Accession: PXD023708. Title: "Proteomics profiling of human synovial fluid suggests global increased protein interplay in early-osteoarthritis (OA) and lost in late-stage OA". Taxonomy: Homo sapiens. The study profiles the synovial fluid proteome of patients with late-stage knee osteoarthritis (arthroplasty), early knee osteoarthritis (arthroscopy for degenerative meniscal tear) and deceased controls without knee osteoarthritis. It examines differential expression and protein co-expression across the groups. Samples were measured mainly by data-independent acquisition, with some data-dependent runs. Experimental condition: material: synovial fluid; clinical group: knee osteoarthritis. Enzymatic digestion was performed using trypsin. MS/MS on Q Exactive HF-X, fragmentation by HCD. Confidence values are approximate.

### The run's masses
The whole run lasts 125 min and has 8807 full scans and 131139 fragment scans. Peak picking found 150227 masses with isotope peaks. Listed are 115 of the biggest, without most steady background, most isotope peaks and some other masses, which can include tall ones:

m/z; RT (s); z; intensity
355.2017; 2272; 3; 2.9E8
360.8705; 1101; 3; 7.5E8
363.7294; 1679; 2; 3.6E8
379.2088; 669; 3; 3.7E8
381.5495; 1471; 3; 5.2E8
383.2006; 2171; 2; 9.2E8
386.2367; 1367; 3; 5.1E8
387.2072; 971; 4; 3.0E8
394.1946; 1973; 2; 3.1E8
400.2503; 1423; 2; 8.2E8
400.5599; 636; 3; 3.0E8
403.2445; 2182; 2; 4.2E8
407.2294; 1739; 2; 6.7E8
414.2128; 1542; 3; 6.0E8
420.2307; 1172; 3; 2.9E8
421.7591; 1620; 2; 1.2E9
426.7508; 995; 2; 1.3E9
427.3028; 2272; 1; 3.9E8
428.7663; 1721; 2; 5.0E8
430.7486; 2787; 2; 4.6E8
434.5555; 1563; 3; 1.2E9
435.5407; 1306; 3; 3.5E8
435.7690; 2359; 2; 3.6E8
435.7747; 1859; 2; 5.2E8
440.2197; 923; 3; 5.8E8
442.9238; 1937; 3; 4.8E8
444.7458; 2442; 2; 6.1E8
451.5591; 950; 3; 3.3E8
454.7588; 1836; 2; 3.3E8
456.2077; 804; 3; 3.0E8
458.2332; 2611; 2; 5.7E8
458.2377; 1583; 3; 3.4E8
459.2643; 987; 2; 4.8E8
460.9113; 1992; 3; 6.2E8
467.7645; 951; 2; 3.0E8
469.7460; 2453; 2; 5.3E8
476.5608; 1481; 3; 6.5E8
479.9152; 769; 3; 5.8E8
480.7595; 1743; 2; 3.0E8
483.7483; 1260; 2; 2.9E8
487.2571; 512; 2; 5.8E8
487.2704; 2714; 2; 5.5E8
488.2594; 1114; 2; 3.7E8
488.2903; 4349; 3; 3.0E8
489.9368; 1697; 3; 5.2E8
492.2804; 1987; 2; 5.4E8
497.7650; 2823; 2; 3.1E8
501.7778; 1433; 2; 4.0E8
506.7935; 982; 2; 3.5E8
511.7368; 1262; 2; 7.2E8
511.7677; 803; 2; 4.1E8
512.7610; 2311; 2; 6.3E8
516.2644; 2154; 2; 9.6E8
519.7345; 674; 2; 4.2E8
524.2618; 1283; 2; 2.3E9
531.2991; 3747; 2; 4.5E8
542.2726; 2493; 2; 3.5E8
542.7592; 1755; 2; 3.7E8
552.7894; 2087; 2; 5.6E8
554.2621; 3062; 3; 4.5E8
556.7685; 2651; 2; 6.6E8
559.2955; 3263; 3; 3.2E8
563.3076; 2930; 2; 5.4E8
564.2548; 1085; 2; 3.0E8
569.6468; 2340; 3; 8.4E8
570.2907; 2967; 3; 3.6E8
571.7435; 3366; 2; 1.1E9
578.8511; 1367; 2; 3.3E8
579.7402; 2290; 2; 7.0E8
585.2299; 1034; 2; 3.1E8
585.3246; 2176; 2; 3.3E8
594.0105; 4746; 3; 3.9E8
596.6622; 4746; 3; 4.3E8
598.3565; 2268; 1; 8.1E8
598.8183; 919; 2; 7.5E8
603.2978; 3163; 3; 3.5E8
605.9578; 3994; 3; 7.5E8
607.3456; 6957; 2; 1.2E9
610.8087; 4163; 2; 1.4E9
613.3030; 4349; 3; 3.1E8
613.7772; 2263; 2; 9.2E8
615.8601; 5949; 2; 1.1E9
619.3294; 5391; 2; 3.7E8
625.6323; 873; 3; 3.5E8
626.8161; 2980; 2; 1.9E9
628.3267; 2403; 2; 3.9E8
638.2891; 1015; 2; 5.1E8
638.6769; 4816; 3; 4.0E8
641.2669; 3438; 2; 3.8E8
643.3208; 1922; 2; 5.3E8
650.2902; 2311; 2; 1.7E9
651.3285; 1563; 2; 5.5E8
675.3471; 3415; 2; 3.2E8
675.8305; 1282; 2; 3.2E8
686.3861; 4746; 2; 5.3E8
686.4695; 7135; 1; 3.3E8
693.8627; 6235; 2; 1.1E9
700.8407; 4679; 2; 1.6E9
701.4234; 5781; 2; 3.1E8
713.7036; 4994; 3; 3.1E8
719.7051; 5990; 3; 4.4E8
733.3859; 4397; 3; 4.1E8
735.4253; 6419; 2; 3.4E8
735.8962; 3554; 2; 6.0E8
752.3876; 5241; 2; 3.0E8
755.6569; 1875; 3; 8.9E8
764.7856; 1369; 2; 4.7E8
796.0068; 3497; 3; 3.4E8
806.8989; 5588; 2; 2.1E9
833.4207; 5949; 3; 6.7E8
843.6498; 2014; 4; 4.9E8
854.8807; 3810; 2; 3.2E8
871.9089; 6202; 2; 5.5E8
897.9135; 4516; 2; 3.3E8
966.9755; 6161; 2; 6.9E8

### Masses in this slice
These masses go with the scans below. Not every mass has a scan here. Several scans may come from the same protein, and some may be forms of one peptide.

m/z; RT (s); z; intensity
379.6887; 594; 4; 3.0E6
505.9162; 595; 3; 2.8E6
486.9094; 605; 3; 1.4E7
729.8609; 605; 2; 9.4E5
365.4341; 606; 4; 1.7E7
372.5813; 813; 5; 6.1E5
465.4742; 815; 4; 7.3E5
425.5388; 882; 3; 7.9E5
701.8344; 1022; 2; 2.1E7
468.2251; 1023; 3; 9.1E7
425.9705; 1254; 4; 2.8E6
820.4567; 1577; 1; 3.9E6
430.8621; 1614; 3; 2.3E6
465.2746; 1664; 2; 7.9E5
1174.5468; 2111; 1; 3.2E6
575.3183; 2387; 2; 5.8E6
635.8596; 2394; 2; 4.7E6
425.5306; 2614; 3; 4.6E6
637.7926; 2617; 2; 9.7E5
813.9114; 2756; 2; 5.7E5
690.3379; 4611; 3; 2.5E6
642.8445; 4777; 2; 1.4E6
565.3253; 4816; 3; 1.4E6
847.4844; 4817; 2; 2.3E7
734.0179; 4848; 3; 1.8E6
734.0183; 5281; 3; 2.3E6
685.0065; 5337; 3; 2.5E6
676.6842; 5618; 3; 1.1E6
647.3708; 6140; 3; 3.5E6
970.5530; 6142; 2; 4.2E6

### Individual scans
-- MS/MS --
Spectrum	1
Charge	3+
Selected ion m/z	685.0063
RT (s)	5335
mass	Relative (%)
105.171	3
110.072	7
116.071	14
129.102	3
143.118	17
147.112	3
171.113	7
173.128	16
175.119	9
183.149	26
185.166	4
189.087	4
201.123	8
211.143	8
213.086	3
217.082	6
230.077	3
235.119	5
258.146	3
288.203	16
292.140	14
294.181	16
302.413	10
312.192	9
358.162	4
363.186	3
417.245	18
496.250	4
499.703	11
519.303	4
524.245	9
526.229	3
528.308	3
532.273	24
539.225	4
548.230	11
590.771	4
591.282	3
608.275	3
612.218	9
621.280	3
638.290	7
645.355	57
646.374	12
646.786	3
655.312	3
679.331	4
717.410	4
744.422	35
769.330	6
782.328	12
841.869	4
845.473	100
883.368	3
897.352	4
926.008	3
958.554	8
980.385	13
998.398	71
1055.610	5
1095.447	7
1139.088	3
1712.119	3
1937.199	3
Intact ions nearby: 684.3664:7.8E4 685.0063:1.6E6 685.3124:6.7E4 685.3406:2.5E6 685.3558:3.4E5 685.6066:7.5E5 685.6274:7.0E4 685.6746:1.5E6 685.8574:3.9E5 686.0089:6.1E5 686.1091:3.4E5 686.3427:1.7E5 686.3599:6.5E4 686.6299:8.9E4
Labelled peaks:
y1	175.119
y2	288.203
y3	417.245
y4	532.273
y5	645.355
y6	744.422
y7	845.473
y8	958.554
y9	1055.610
y9^2+	528.308
b2	217.082
b5	524.245
b6	638.290
b7	769.330
b9	883.368
b10	998.398
b10^2+	499.703
b11	1095.447
b11^2+	548.230
y9-H2O^2+	519.303
b10-H2O	980.385
b11-H2O^2+	539.225
b13-NH3^2+	646.786
a2	189.087
a5	496.250
precursor-NH3^3+	679.331
int. GL-CO	143.118
int. GL	171.113
int. TV-CO	173.128
int. PI-CO	183.149
int. TV	201.123
int. PI	211.143
int. DP	213.086
int. GGD	230.077
int. PIT-H2O	294.181
int. PIT	312.192
int. IDE	358.162
imm(H)	110.072
Top hit: TDGLHNMGGDPITVIDEIR - secure
From: Complement factor B (CFB, P00751)

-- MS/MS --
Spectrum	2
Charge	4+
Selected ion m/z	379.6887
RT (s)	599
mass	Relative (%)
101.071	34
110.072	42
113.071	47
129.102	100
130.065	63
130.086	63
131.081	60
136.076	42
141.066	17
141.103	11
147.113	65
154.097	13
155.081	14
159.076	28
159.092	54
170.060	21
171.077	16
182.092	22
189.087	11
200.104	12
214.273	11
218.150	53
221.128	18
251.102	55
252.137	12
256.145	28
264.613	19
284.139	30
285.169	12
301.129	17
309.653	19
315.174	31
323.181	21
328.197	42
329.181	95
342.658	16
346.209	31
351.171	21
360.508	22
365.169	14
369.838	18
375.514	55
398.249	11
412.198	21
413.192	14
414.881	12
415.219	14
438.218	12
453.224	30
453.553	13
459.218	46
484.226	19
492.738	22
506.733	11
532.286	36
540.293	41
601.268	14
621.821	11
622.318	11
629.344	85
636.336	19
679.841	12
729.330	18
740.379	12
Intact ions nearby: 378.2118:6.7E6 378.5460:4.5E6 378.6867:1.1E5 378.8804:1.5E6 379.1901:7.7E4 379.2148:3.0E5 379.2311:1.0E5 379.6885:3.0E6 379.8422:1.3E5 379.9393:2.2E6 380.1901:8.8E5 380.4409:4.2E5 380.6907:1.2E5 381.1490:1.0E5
Labelled peaks:
y1	147.113
y2	218.150
y3	346.209
y4	532.286
y5	629.344
y5^2+	315.174
y8^2+	540.293
y9^2+	621.821
y9^3+	414.881
y10^3+	453.224
b2	159.076
y1-H2O	129.102
y1-NH3	130.086
y3-H2O	328.197
y3-NH3	329.181
y6-NH3	740.379
b2-H2O	141.066
a2	131.081
int. QA	200.104
int. PW-CO	256.145
int. PW	284.139
int. YH	301.129
int. HK(cam)	323.181
int. QPW	412.198
int. DYHK(cam)	601.268
imm(Q)	101.071
imm(H)	110.072
imm(Y)	136.076
imm(W)	159.092
y9^3+ iso1	415.219
y9^2+ iso1	622.318
Top hit: GTDYHK(cam)QPWQAK - uncertain or GTDYH(cam)KQPWQAK - outside chance
From: Complement factor B (CFB, P00751), if the peptide is right

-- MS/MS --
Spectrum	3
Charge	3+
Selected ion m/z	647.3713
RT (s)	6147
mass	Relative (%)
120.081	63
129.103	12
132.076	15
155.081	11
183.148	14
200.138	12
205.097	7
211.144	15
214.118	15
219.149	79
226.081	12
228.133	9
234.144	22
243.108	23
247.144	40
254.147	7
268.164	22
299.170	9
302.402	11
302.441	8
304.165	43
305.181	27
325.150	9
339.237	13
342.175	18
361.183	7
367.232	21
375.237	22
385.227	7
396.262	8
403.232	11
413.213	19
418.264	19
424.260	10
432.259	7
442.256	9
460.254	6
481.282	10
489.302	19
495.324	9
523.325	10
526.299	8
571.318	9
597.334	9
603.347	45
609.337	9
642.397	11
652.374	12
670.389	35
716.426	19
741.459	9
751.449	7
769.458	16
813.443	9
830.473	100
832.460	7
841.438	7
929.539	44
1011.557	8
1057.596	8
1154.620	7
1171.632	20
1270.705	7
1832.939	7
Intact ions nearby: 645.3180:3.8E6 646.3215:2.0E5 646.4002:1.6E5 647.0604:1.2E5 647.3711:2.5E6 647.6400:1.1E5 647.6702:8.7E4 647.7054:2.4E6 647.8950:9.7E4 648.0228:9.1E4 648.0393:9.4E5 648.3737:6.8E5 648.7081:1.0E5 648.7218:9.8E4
Labelled peaks:
y2	234.144
y3	305.181
y4	418.264
y5	489.302
y6	603.347
y7	716.426
y8	830.473
y9	929.539
y10	1057.596
y11	1171.632
y12	1270.705
b2	247.144
b3	304.165
b4	403.232
b5	460.254
b7	670.389
b8	769.458
b10	1011.557
y1-H2O	129.103
y8-NH3	813.443
y11-NH3	1154.620
b7-H2O	652.374
b8-H2O	751.449
a2	219.149
a4	375.237
a5	432.259
a7	642.397
a8	741.459
int. GP	155.081
int. PL-CO	183.148
int. QV-CO	200.138
int. FG	205.097
int. PL	211.144
int. VN	214.118
int. QV	228.133
int. NQ	243.108
int. VGP	254.147
int. GPL	268.164
int. INA	299.170
int. VNQ	342.175
int. FGVG	361.183
int. VGPL	367.232
int. NINA	413.213
imm(F)	120.081
Top hit: VFGVGPLVNQVNINALASK - secure
From: Complement factor B (CFB, P00751)

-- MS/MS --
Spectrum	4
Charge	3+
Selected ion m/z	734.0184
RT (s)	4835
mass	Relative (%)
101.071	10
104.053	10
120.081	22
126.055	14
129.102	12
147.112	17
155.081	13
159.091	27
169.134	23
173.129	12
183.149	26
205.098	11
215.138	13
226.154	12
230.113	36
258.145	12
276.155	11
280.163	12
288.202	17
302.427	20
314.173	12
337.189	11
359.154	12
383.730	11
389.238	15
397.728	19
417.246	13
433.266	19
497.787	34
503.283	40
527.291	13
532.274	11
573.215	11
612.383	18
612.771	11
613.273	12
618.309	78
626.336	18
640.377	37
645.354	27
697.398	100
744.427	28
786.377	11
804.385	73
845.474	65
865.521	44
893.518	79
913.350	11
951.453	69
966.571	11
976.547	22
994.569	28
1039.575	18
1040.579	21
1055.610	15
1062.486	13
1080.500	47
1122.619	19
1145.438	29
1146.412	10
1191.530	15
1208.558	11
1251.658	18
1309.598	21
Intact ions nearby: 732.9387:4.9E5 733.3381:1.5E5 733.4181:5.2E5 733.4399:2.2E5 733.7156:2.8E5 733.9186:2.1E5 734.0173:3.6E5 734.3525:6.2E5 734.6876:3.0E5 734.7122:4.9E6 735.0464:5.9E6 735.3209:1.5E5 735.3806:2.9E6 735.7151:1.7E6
Compared with scan 1, the neutral mass is about 147.04 Da heavier. The peaks in common include that scan's y2, y3, y4, y5, y6, y7 and y9. Moved by the same mass: that scan's b10 to 1145.438 (b11 here).
Labelled peaks:
y2	288.202
y3	417.246
y4	532.274
y5	645.354
y6	744.427
y7	845.474
y9	1055.610
y17^3+	618.309
b11	1145.438
a2	205.098
imm(M)	104.053
Top hit: MTDGLHNM(ox)GGDPITVIDEIR - favoured or M(ox)TDGLHNMGGDPITVIDEIR - outside chance
From: Complement factor B (CFB, P00751)

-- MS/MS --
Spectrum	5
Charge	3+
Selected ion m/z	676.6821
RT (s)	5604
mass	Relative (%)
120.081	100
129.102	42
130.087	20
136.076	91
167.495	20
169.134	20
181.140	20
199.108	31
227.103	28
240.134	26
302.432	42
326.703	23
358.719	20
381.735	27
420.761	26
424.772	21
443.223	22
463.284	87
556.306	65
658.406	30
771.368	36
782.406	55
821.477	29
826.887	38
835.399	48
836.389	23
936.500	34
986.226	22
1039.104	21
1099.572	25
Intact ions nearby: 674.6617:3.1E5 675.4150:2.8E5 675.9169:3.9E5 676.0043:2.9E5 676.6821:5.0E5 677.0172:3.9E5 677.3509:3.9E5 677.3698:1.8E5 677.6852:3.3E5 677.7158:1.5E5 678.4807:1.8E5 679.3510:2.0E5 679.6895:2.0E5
Labelled peaks:
y6	658.406
y7	821.477
y8	936.500
y9	1099.572
b4	443.223
b5	556.306
b7	782.406
y1-H2O	129.102
y1-NH3	130.087
int. PE-CO	199.108
int. PE	227.103
imm(F)	120.081
imm(Y)	136.076
Top hit: K(cam)EAGIPEFYDYDVALIK - outside chance or KE(cam)AGIPEFYDYDVALIK - outside chance or (cam)-KEAGIPEFYDYDVALIK - outside chance
From: Complement factor B (CFB, P00751), if the peptide is right

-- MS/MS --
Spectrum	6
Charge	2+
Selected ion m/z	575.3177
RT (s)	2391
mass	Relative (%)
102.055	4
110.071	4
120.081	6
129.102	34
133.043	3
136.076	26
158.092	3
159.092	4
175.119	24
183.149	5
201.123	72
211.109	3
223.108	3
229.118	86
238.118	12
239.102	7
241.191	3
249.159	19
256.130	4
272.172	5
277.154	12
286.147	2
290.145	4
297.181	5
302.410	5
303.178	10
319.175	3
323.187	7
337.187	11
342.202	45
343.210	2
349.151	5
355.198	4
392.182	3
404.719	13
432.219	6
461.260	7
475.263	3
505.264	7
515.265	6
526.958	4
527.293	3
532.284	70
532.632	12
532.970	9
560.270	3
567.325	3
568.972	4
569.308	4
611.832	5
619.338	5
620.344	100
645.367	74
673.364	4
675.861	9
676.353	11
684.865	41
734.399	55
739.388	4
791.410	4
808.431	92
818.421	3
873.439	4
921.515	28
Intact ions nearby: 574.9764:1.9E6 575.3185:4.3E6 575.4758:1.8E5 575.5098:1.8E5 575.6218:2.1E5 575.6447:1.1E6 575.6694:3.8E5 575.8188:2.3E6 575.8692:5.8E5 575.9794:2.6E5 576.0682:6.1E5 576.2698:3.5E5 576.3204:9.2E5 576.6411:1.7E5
Labelled peaks:
y1	175.119
y2	290.145
y3	475.263
y4	532.284
y5	645.367
y5^2+	323.187
y6	808.431
y6^2+	404.719
y7	921.515
y7^2+	461.260
b2	229.118
b3	342.202
b4	505.264
y1-NH3	158.092
y6-NH3	791.410
b2-H2O	211.109
a2	201.123
int. LY-CO	249.159
int. LY	277.154
imm(Y)	136.076
Top hit: DLLYIGK(cam)DR - favoured
From: Complement factor B (CFB, P00751), if the peptide is right

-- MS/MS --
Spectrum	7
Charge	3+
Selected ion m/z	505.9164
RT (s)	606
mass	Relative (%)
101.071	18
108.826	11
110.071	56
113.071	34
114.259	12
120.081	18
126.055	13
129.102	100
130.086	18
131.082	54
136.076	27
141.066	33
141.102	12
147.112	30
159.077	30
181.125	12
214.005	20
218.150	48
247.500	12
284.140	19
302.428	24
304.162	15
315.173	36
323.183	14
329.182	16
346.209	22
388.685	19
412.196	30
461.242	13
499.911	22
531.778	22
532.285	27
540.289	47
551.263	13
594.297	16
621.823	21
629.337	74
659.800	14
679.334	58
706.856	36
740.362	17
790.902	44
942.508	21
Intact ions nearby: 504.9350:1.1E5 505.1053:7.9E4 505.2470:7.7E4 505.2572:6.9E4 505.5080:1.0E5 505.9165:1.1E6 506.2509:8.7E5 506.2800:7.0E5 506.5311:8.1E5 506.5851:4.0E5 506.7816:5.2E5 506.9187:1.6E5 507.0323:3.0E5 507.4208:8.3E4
Labelled peaks:
y1	147.112
y2	218.150
y3	346.209
y4	532.285
y5	629.337
y5^2+	315.173
y7	942.508
y8^2+	540.289
y9^2+	621.823
y10^2+	679.334
b2	159.077
y1-H2O	129.102
y1-NH3	130.086
y3-NH3	329.182
y6-NH3	740.362
y8-NH3^2+	531.778
b2-H2O	141.066
a2	131.082
precursor-H2O^3+	499.911
int. PW	284.140
int. HK(cam)	323.183
int. QPW	412.196
imm(Q)	101.071
imm(H)	110.071
imm(Y)	136.076
Top hit: GTDYHK(cam)QPWQAK - favoured
From: Complement factor B (CFB, P00751), if the peptide is right

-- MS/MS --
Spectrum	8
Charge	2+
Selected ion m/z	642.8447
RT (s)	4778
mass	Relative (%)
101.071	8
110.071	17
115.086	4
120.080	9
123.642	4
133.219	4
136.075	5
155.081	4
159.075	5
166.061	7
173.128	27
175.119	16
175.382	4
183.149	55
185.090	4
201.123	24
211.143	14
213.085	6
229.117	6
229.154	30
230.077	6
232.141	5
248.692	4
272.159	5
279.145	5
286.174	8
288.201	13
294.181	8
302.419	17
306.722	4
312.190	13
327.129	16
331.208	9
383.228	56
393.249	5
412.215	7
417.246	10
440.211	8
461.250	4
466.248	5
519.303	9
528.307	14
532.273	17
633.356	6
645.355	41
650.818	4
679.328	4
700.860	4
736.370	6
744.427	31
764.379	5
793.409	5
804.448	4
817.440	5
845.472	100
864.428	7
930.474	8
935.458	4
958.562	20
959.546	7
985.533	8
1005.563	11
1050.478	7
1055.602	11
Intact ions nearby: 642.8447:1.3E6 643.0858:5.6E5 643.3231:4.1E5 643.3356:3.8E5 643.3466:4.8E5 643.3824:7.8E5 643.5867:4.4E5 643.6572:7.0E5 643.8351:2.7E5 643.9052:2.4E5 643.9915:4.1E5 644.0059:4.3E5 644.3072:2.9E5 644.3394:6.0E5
Against scan 1, this peptide measures about 768.32 Da lighter. Shared peaks include scan 1's y3, y4, y5, y6, y7, y8, y9 and y9^2+. Shifted by that mass: scan 1's b10 to 230.077 (b3 here), b11 to 327.129 (b4 here).
Labelled peaks:
y1	175.119
y2	288.201
y3	417.246
y4	532.273
y5	645.355
y6	744.427
y7	845.472
y8	958.562
y9	1055.602
y9^2+	528.307
b3	230.077
b4	327.129
b5	440.211
y9-H2O^2+	519.303
a5	412.215
int. PIT-H2O	294.181
int. PIT	312.190
Top hit: GGDPITVIDEIR - secure
From: Complement factor B (CFB, P00751)

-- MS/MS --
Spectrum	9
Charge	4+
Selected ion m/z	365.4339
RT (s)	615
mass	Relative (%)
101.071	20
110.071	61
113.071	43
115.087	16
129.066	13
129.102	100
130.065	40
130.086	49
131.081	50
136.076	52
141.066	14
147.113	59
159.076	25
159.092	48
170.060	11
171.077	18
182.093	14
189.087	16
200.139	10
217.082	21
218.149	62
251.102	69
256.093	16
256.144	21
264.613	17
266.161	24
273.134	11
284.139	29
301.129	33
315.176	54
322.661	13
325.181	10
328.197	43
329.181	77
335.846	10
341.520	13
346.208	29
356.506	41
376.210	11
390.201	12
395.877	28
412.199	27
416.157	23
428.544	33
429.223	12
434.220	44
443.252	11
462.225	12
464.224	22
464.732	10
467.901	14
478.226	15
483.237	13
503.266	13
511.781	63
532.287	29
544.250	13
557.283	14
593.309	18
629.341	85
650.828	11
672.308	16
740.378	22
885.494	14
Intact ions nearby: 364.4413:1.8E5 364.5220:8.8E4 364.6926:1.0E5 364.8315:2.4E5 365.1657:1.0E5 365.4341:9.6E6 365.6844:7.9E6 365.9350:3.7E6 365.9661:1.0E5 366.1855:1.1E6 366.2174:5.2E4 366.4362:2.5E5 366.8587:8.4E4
Labelled peaks:
y1	147.113
y2	218.149
y3	346.208
y4	532.287
y5	629.341
y5^2+	315.176
y7	885.494
y7^2+	443.252
y8^2+	511.781
y8^3+	341.520
y9^2+	593.309
y9^3+	395.877
y10^2+	650.828
y10^3+	434.220
y11^3+	467.901
b2	159.076
b8^2+	464.224
y1-H2O	129.102
y1-NH3	130.086
y2-H2O	200.139
y3-H2O	328.197
y3-NH3	329.181
y6-NH3	740.378
y8-NH3^2+	503.266
b2-H2O	141.066
b3-H2O	256.093
a2	131.081
int. TD-CO	189.087
int. TD	217.082
int. PW-CO	256.144
int. HK	266.161
int. YH-CO	273.134
int. PW	284.139
int. YH	301.129
int. QPW	412.199
int. DYH	416.157
int. YHK	429.223
int. PWQA	483.237
int. DYHK	544.250
int. YHKQ	557.283
imm(Q)	101.071
imm(H)	110.071
imm(Y)	136.076
imm(W)	159.092
Top hit: GTDYHKQPWQAK - secure
From: Complement factor B (CFB, P00751)

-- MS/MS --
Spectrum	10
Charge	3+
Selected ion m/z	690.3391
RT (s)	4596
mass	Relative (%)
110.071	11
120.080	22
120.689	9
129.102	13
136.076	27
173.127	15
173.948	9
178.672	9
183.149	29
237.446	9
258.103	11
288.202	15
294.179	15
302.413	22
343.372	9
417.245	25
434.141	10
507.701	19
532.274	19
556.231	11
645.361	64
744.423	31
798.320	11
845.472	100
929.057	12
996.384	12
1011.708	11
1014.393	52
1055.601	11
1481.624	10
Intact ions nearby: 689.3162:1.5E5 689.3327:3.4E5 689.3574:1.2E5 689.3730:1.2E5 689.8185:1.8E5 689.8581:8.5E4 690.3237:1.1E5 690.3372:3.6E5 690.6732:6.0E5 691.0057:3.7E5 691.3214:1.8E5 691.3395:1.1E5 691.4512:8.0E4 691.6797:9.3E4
Against scan 1, the neutral mass is about 16.00 Da heavier. The peaks in common include that scan's y2, y3, y4, y5, y6, y7 and y9. Moved by the same mass, divided by the ion's charge: that scan's b10 to 1014.393, b10^2+ to 507.701, b11^2+ to 556.231.
Labelled peaks:
y2	288.202
y3	417.245
y4	532.274
y5	645.361
y6	744.423
y7	845.472
y9	1055.601
b10	1014.393
b10^2+	507.701
b11^2+	556.231
b10-H2O	996.384
imm(H)	110.071
Top hit: TDGLHNM(ox)GGDPITVIDEIR - probable
From: Complement factor B (CFB, P00751)

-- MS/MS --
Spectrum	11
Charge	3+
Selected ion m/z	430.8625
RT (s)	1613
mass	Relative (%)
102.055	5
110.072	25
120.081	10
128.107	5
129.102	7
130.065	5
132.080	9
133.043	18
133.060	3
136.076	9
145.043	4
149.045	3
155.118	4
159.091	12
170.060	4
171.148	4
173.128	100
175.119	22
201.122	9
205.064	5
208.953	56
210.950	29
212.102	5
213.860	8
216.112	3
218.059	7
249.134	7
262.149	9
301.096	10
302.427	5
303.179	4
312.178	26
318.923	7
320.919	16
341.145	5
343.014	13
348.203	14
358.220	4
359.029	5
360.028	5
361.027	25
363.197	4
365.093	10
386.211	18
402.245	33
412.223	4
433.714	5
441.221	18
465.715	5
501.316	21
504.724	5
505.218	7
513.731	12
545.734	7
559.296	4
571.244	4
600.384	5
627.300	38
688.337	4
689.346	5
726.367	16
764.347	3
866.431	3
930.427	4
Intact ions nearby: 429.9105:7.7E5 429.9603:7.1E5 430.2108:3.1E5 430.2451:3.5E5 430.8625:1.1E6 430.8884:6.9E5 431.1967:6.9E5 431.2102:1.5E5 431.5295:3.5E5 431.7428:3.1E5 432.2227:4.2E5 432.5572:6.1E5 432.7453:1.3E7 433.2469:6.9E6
Labelled peaks:
y1	175.119
y2	312.178
y3	441.221
y4	627.300
y5	726.367
y7	930.427
y7^2+	465.715
y8^2+	545.734
b2	201.122
y7-CH4SO	866.431
y7-CH4SO^2+	433.714
y8-CH4SO^2+	513.731
a2	173.128
int. C(cam)GM(ox)	365.093
imm(E)	102.055
imm(H)	110.072
imm(C(cam))	133.043
imm(W)	159.091
Top hit: SLC(cam)GM(ox)VWEHR - secure
From: Complement factor B (CFB, P00751)

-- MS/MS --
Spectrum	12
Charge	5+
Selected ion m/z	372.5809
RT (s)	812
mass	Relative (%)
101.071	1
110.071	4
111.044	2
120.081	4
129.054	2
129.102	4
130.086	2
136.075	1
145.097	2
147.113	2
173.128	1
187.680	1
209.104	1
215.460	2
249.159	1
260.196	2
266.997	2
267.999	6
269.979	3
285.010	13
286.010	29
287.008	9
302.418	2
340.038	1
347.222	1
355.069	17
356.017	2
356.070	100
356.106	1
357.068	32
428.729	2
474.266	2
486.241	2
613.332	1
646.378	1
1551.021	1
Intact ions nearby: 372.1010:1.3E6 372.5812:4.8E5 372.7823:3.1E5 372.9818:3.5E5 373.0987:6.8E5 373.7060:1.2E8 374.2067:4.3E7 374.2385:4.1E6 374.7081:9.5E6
Labelled peaks:
y1	147.113
y2	260.196
y3	347.222
y5	613.332
y7^2+	428.729
y8^2+	486.241
y1-H2O	129.102
y1-NH3	130.086
a2	145.097
imm(H)	110.071
imm(F)	120.081
Top hit: TAAHC(cam)FTVDDKEHSIK - probable
From: Complement factor B (CFB, P00751)

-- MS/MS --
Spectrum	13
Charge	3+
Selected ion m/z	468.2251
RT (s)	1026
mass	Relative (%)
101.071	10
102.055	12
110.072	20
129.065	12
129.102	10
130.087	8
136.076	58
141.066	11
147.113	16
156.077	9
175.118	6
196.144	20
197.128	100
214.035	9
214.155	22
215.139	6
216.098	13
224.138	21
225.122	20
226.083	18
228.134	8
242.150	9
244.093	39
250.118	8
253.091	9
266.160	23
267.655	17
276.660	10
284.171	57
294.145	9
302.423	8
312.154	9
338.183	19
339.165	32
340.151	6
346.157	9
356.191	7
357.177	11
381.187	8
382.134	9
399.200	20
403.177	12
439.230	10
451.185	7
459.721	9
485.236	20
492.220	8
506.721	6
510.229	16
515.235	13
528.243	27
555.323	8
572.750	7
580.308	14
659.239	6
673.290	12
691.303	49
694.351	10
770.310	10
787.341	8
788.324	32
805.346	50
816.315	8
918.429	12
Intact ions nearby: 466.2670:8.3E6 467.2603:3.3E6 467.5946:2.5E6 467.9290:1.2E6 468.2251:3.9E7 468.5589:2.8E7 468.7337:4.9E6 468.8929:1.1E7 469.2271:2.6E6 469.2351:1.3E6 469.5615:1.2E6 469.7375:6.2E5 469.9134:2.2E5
Labelled peaks:
y1	147.113
y2	284.171
y3	399.200
y4	528.243
y5	691.303
y5^2+	346.157
y6	805.346
y6^2+	403.177
y7	918.429
y7^2+	459.721
b2	242.150
b3	356.191
b4	485.236
y1-H2O	129.102
y1-NH3	130.087
y2-H2O	266.160
y3-H2O	381.187
y4-H2O	510.229
y5-H2O	673.290
y6-H2O	787.341
y6-NH3	788.324
y8-H2O^2+	515.235
y9-NH3^2+	572.750
b2-H2O	224.138
b2-NH3	225.122
b3-H2O	338.183
b3-NH3	339.165
b5-H2O	580.308
b6-H2O	694.351
a1	101.071
a2	214.155
int. NE-CO	216.098
int. NE-H2O	226.083
int. LN	228.134
int. NE	244.093
int. DH	253.091
int. LNE	357.177
int. EDH	382.134
imm(E)	102.055
imm(H)	110.072
imm(Y)	136.076
Top hit: QLNEINYEDHK - secure
From: Complement factor B (CFB, P00751)

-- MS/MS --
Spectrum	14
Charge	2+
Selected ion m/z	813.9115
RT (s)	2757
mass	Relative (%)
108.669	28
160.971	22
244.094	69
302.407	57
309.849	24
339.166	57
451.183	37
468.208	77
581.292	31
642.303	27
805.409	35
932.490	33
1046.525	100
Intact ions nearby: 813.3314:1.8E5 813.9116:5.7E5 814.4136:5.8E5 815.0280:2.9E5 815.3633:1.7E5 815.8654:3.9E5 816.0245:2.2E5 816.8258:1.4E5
Labelled peaks:
y7	932.490
y8	1046.525
b3	339.166
b4	468.208
b5	581.292
b4-NH3	451.183
int. NE	244.094
Top hit: (pyro)-QLNEINYEDHKLK - probable
From: Complement factor B (CFB, P00751)

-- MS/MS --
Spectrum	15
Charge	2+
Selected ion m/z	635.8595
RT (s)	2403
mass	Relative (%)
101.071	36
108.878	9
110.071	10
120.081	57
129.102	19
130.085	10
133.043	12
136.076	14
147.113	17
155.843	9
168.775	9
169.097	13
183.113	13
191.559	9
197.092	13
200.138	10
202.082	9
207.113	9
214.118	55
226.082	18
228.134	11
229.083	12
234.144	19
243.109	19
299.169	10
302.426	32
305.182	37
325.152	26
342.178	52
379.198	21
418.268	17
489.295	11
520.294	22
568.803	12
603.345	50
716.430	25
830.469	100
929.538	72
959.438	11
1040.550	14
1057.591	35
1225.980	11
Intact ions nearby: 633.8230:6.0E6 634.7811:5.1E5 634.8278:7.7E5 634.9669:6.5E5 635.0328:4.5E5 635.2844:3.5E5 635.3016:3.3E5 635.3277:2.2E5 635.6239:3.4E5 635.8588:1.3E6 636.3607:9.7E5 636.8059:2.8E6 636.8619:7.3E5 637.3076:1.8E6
Against scan 3, the neutral mass is about 669.39 Da lighter. The peaks in common include scan 3's y3, y4, y5, y6, y7, y8, y9 and y10. Shifted by that mass: that scan's b10 to 342.178 (b3 here).
Labelled peaks:
y1	147.113
y2	234.144
y3	305.182
y4	418.268
y5	489.295
y6	603.345
y7	716.430
y8	830.469
y9	929.538
y10	1057.591
b2	214.118
b3	342.178
y1-H2O	129.102
y1-NH3	130.085
y10-H2O^2+	520.294
b2-NH3	197.092
b3-NH3	325.152
int. QV-CO	200.138
int. QV	228.134
int. NQ	243.109
int. INA	299.169
imm(Q)	101.071
Top hit: VNQVNINALASK - secure
From: Complement factor B (CFB, P00751)

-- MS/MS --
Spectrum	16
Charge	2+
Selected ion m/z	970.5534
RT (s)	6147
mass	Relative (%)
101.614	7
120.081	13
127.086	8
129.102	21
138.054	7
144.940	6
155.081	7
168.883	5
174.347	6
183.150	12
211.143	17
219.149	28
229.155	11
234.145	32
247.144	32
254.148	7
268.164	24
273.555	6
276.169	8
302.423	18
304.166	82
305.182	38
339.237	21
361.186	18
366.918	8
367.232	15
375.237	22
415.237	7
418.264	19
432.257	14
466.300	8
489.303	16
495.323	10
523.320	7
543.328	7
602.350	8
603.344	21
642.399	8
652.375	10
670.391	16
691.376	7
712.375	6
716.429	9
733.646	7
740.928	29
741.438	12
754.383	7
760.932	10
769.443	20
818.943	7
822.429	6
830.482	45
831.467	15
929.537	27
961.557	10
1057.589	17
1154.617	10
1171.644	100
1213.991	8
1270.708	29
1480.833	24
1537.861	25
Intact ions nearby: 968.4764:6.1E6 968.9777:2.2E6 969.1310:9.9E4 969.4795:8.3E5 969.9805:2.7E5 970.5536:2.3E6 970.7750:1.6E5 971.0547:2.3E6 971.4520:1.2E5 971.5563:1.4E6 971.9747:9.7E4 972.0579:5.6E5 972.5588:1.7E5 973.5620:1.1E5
Same neutral mass as scan 3, in a different charge state and at about the same time. The peaks in common include scan 3's y5, y6, y7, y8, y9, y10, y11 and y12.
Labelled peaks:
y2	234.145
y3	305.182
y4	418.264
y5	489.303
y6	603.344
y7	716.429
y8	830.482
y9	929.537
y10	1057.589
y11	1171.644
y12	1270.708
y14	1480.833
y14^2+	740.928
y15	1537.861
y15^2+	769.443
b2	247.144
b3	304.166
b7	670.391
y1-H2O	129.102
y11-NH3	1154.617
y15-NH3^2+	760.932
b7-H2O	652.375
a2	219.149
a3	276.169
a7	642.399
precursor-H2O^2+	961.557
int. GP-CO	127.086
int. GP	155.081
int. PL-CO	183.150
int. PL	211.143
int. VGP	254.148
int. GPL	268.164
int. FGVG	361.186
int. VGPL	367.232
imm(F)	120.081
Top hit: VFGVGPLVNQVNINALASK - secure
From: Complement factor B (CFB, P00751)

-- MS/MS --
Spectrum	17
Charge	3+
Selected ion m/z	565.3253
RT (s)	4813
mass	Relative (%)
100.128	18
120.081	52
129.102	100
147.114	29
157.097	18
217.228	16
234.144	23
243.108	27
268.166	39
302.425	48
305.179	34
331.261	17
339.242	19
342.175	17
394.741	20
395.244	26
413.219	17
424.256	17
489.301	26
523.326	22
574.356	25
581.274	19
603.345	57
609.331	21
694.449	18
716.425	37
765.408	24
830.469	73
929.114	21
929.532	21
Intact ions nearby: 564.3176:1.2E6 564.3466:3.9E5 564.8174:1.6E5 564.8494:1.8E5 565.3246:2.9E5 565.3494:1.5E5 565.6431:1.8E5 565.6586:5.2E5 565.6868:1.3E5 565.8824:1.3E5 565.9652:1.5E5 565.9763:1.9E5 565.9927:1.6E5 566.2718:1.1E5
Relative to scan 3, the neutral mass is about 246.14 Da lighter. Recurring here: scan 3's y2, y3, y5, y6, y7, y8 and y9. Moved by the same mass: that scan's b4 to 157.097 (b2 here), b7 to 424.256 (b5 here), b8 to 523.326 (b6 here).
Labelled peaks:
y1	147.114
y2	234.144
y3	305.179
y5	489.301
y6	603.345
y7	716.425
y8	830.469
y9	929.532
b2	157.097
b5	424.256
b6	523.326
a2	129.102
int. NQ	243.108
int. GPL	268.166
int. VNQ	342.175
Top hit: GVGPLVNQVNINALASK - secure
From: Complement factor B (CFB, P00751)

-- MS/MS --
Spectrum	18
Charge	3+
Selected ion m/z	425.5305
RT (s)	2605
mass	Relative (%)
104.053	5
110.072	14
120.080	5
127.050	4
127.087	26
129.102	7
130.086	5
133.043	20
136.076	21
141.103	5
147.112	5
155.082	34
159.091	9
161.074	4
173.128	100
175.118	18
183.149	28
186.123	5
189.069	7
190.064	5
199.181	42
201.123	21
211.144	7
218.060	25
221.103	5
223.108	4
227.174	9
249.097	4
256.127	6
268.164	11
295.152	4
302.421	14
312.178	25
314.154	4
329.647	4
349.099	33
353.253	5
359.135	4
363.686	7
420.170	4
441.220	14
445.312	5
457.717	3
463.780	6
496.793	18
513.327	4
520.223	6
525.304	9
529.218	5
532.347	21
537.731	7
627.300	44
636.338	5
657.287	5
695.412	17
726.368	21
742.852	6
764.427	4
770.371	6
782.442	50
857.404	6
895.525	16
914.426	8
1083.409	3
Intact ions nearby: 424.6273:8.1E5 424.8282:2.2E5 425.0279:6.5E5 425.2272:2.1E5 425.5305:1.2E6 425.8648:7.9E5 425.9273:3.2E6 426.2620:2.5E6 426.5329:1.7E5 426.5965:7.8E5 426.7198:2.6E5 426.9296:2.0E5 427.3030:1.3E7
Relative to scan 11, the neutral mass is about 16.00 Da lighter. Shared peaks include that scan's b2, y1, y2, y3, y4 and y5. Shifted by that mass, divided by the ion's charge: scan 11's y7 to 914.426, y7^2+ to 457.717, y8^2+ to 537.731.
Labelled peaks:
y1	175.118
y2	312.178
y3	441.220
y4	627.300
y4^2+	314.154
y5	726.368
y5^2+	363.686
y6	857.404
y7	914.426
y7^2+	457.717
y8^2+	537.731
b2	201.123
y2-NH3	295.152
y8-NH3^2+	529.218
a2	173.128
int. C(cam)GM	349.099
imm(M)	104.053
imm(H)	110.072
imm(C(cam))	133.043
imm(W)	159.091
Top hit: SLC(cam)GMVWEHR - secure
From: Complement factor B (CFB, P00751)

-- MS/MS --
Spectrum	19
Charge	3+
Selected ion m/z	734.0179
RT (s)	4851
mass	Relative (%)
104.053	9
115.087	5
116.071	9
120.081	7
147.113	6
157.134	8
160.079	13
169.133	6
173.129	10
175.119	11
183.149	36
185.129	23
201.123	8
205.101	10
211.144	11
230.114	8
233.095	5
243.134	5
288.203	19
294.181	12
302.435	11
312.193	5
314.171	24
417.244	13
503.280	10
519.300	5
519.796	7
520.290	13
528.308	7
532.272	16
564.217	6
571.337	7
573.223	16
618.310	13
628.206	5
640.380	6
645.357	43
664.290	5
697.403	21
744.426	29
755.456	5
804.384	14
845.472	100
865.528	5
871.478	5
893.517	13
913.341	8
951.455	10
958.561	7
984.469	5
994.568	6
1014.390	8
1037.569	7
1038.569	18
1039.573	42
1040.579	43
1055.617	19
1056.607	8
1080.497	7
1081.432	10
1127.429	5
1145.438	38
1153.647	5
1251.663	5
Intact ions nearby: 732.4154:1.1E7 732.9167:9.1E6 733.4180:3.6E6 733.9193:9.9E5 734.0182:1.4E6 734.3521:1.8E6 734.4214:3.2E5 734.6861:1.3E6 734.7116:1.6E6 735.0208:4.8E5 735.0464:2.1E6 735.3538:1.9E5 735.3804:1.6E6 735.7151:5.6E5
Relative to scan 10, the neutral mass is about 131.04 Da heavier. Shared peaks include scan 10's y2, y3, y4, y5, y6, y7 and y9. Shifted by that mass, divided by the ion's charge: scan 10's b10 to 1145.438 (b11 here), b10^2+ to 573.223 (b11^2+ here).
Labelled peaks:
y1	175.119
y2	288.203
y3	417.244
y4	532.272
y5	645.357
y6	744.426
y7	845.472
y8	958.561
y9	1055.617
y9^2+	528.308
y17^3+	618.310
y18^2+	984.469
b2	233.095
b11	1145.438
b11^2+	573.223
y9-H2O^2+	519.300
y9-NH3^2+	519.796
b11-CH4SO	1081.432
b11-H2O	1127.429
b11-H2O^2+	564.217
a2	205.101
int. TV-CO	173.129
int. PI-CO	183.149
int. TV	201.123
int. PI	211.144
int. EI	243.134
int. PIT-H2O	294.181
int. PIT	312.193
imm(M)	104.053
Top hit: MTDGLHNM(ox)GGDPITVIDEIR - secure
From: Complement factor B (CFB, P00751)

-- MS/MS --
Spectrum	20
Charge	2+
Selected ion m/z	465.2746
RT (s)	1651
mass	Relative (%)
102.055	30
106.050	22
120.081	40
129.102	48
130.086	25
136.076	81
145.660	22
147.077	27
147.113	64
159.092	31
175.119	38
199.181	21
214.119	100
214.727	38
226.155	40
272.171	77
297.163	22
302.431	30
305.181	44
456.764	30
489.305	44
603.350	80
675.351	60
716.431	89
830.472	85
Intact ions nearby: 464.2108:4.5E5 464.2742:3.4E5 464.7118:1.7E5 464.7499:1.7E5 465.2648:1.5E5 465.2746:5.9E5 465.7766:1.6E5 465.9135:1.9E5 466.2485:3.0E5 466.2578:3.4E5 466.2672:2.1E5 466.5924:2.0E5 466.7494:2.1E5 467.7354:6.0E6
Compared with scan 15, the neutral mass is about 341.17 Da lighter. Shared peaks include scan 15's b2, y1, y3, y5, y6, y7 and y8.
Labelled peaks:
y1	147.113
y3	305.181
y5	489.305
y6	603.350
y7	716.431
y8	830.472
b2	214.119
y1-H2O	129.102
y1-NH3	130.086
precursor-NH3^2+	456.764
Top hit: VNINALASK - secure
From: Complement factor B (CFB, P00751)

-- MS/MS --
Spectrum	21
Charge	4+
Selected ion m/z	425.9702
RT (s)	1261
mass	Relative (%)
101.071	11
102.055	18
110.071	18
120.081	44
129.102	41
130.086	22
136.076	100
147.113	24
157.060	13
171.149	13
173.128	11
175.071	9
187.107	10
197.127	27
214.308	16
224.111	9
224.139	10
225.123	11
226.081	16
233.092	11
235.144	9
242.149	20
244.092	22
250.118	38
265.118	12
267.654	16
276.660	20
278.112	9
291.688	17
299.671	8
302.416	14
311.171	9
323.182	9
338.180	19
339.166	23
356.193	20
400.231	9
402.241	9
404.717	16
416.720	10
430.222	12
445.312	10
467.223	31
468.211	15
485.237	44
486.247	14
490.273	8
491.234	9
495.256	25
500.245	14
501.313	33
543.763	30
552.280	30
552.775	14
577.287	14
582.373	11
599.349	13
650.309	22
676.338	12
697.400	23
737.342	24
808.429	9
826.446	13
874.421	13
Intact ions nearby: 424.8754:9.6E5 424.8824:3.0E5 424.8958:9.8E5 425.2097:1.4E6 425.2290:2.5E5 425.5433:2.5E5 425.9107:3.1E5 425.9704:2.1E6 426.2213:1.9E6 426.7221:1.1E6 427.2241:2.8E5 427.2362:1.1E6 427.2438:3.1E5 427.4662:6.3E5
Compared with scan 13, this peptide measures about 298.20 Da heavier. The peaks in common include scan 13's b2, b3, b4 and y1. Moved by the same mass, divided by the ion's charge: scan 13's y2 to 582.373 (y4 here), y3 to 697.400 (y5 here), y4 to 826.446 (y6 here), y5^2+ to 495.256 (y7^2+ here), y6^2+ to 552.280 (y8^2+ here).
Labelled peaks:
y1	147.113
y3	445.312
y4	582.373
y4^2+	291.688
y5	697.400
y6	826.446
y7^2+	495.256
y8^2+	552.280
b2	242.149
b3	356.193
b4	485.237
y1-H2O	129.102
y1-NH3	130.086
y6-H2O	808.429
y6-H2O^2+	404.717
y7-H2O^2+	486.247
y8-NH3^2+	543.763
b2-H2O	224.139
b2-NH3	225.123
b3-H2O	338.180
b3-NH3	339.166
b4-H2O	467.223
b4-NH3	468.211
a1	101.071
int. NE-H2O	226.081
int. NE	244.092
int. NY-CO	250.118
int. NY	278.112
int. HK(cam)	323.182
imm(E)	102.055
imm(H)	110.071
imm(Y)	136.076
Top hit: QLNEINYEDHK(cam)LK - favoured
From: Complement factor B (CFB, P00751), if the peptide is right

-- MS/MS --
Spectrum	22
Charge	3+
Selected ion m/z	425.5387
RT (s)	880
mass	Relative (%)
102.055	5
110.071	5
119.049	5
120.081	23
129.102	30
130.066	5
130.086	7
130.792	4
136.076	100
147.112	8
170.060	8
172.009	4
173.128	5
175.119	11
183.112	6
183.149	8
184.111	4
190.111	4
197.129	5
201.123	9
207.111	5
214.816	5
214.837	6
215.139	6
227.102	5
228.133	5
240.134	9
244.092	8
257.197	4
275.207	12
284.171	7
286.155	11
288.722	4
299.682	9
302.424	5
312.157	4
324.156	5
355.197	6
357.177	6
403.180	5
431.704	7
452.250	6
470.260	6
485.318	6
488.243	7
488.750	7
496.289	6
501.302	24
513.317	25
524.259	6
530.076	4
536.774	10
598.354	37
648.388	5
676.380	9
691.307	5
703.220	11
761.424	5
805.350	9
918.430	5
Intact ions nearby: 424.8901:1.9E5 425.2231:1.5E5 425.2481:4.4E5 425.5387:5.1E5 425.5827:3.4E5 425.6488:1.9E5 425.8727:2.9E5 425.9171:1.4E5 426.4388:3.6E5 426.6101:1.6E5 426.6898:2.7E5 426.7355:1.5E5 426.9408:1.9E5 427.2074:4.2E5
Against scan 13, this peptide measures about 128.06 Da lighter. Recurring here: scan 13's y1, y2, y5, y6, y6^2+ and y7. Moved by the same mass: that scan's b3 to 228.133 (b2 here), b4 to 357.177 (b3 here).
Labelled peaks:
y1	147.112
y2	284.171
y5	691.307
y6	805.350
y6^2+	403.180
y7	918.430
b2	228.133
b3	357.177
b4	470.260
y1-H2O	129.102
y1-NH3	130.086
b4-H2O	452.250
imm(E)	102.055
imm(H)	110.071
imm(Y)	136.076
Top hit: LNEINYEDHK - probable
From: Complement factor B (CFB, P00751)

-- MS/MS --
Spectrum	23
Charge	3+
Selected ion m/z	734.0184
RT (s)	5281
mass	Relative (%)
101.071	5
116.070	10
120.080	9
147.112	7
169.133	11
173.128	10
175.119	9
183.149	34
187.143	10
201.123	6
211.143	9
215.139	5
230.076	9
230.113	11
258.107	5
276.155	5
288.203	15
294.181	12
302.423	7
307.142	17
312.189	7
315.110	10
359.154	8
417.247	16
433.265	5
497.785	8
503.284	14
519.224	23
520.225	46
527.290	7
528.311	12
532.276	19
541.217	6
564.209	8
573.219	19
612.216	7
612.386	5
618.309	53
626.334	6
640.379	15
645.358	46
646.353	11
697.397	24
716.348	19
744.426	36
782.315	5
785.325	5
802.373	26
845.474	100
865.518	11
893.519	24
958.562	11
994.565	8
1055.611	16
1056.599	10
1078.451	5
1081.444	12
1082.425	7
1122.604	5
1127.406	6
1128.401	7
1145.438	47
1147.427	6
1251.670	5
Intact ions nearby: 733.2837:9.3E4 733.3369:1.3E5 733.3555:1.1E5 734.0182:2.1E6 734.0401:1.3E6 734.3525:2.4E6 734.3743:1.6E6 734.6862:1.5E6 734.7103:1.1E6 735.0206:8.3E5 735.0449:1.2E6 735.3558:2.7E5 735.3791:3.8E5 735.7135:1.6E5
Same precursor as scan 19, but 7 min later. A modification may sit on another residue here, which would move the fragments between the two sites. Recurring here: that scan's y3, y4, y5, y6, y7, y8, y9 and y9^2+.
Labelled peaks:
y1	175.119
y2	288.203
y3	417.247
y4	532.276
y5	645.358
y6	744.426
y7	845.474
y8	958.562
y9	1055.611
y9^2+	528.311
b7	785.325
b11	1145.438
b11^2+	573.219
b11-CH4SO	1081.444
b11-NH3	1128.401
int. GGD	230.076
Top hit: M(ox)TDGLHNMGGDPITVIDEIR - probable or MTDGLHNM(ox)GGDPITVIDEIR - outside chance
From: Complement factor B (CFB, P00751)

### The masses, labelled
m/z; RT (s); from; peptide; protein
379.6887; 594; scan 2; GTDYHK(cam)QPWQAK (only a guess); CFB, if the peptide is right
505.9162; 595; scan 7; GTDYHK(cam)QPWQAK (uncertain); CFB, if the peptide is right
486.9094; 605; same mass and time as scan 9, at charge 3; GTDYHKQPWQAK; CFB
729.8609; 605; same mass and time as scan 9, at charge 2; GTDYHKQPWQAK; CFB
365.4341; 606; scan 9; GTDYHKQPWQAK; CFB
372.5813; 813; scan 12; TAAHC(cam)FTVDDKEHSIK; CFB
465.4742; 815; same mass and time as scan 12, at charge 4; TAAHC(cam)FTVDDKEHSIK; CFB
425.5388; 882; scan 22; LNEINYEDHK; CFB
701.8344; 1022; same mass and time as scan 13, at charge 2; QLNEINYEDHK; CFB
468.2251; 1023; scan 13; QLNEINYEDHK; CFB
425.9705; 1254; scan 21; QLNEINYEDHK(cam)LK (uncertain); CFB, if the peptide is right
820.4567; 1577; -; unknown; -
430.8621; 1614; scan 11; SLC(cam)GM(ox)VWEHR; CFB
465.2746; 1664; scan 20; VNINALASK; CFB
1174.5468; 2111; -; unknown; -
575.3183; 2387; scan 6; DLLYIGK(cam)DR (uncertain); CFB, if the peptide is right
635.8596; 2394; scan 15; VNQVNINALASK; CFB
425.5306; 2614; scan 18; SLC(cam)GMVWEHR; CFB
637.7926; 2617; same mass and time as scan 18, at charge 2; SLC(cam)GMVWEHR; CFB
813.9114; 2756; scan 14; (pyro)-QLNEINYEDHKLK; CFB
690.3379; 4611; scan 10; TDGLHNM(ox)GGDPITVIDEIR; CFB
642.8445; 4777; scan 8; GGDPITVIDEIR; CFB
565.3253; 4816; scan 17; GVGPLVNQVNINALASK; CFB
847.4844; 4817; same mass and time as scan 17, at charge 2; GVGPLVNQVNINALASK; CFB
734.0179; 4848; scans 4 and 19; MTDGLHNM(ox)GGDPITVIDEIR; CFB
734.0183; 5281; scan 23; M(ox)TDGLHNMGGDPITVIDEIR (site uncertain); CFB
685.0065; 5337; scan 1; TDGLHNMGGDPITVIDEIR; CFB
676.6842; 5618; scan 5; K(cam)EAGIPEFYDYDVALIK (only a guess); CFB, if the peptide is right
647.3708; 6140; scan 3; VFGVGPLVNQVNINALASK; CFB
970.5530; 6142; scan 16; VFGVGPLVNQVNINALASK; CFB

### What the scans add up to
- Scans 1, 3, 4, 8, 9, 10, 11, 12, 13, 14, 15, 16, 17, 18, 19, 20, 22 and 23: 13 peptides of Complement factor B (CFB, P00751). These scans cover residues 338-350, 387-406, 427-445, 476-485, 487-498 and 523-538 of its 764 residues. Scans 2, 5, 6, 7 and 21 may belong here too.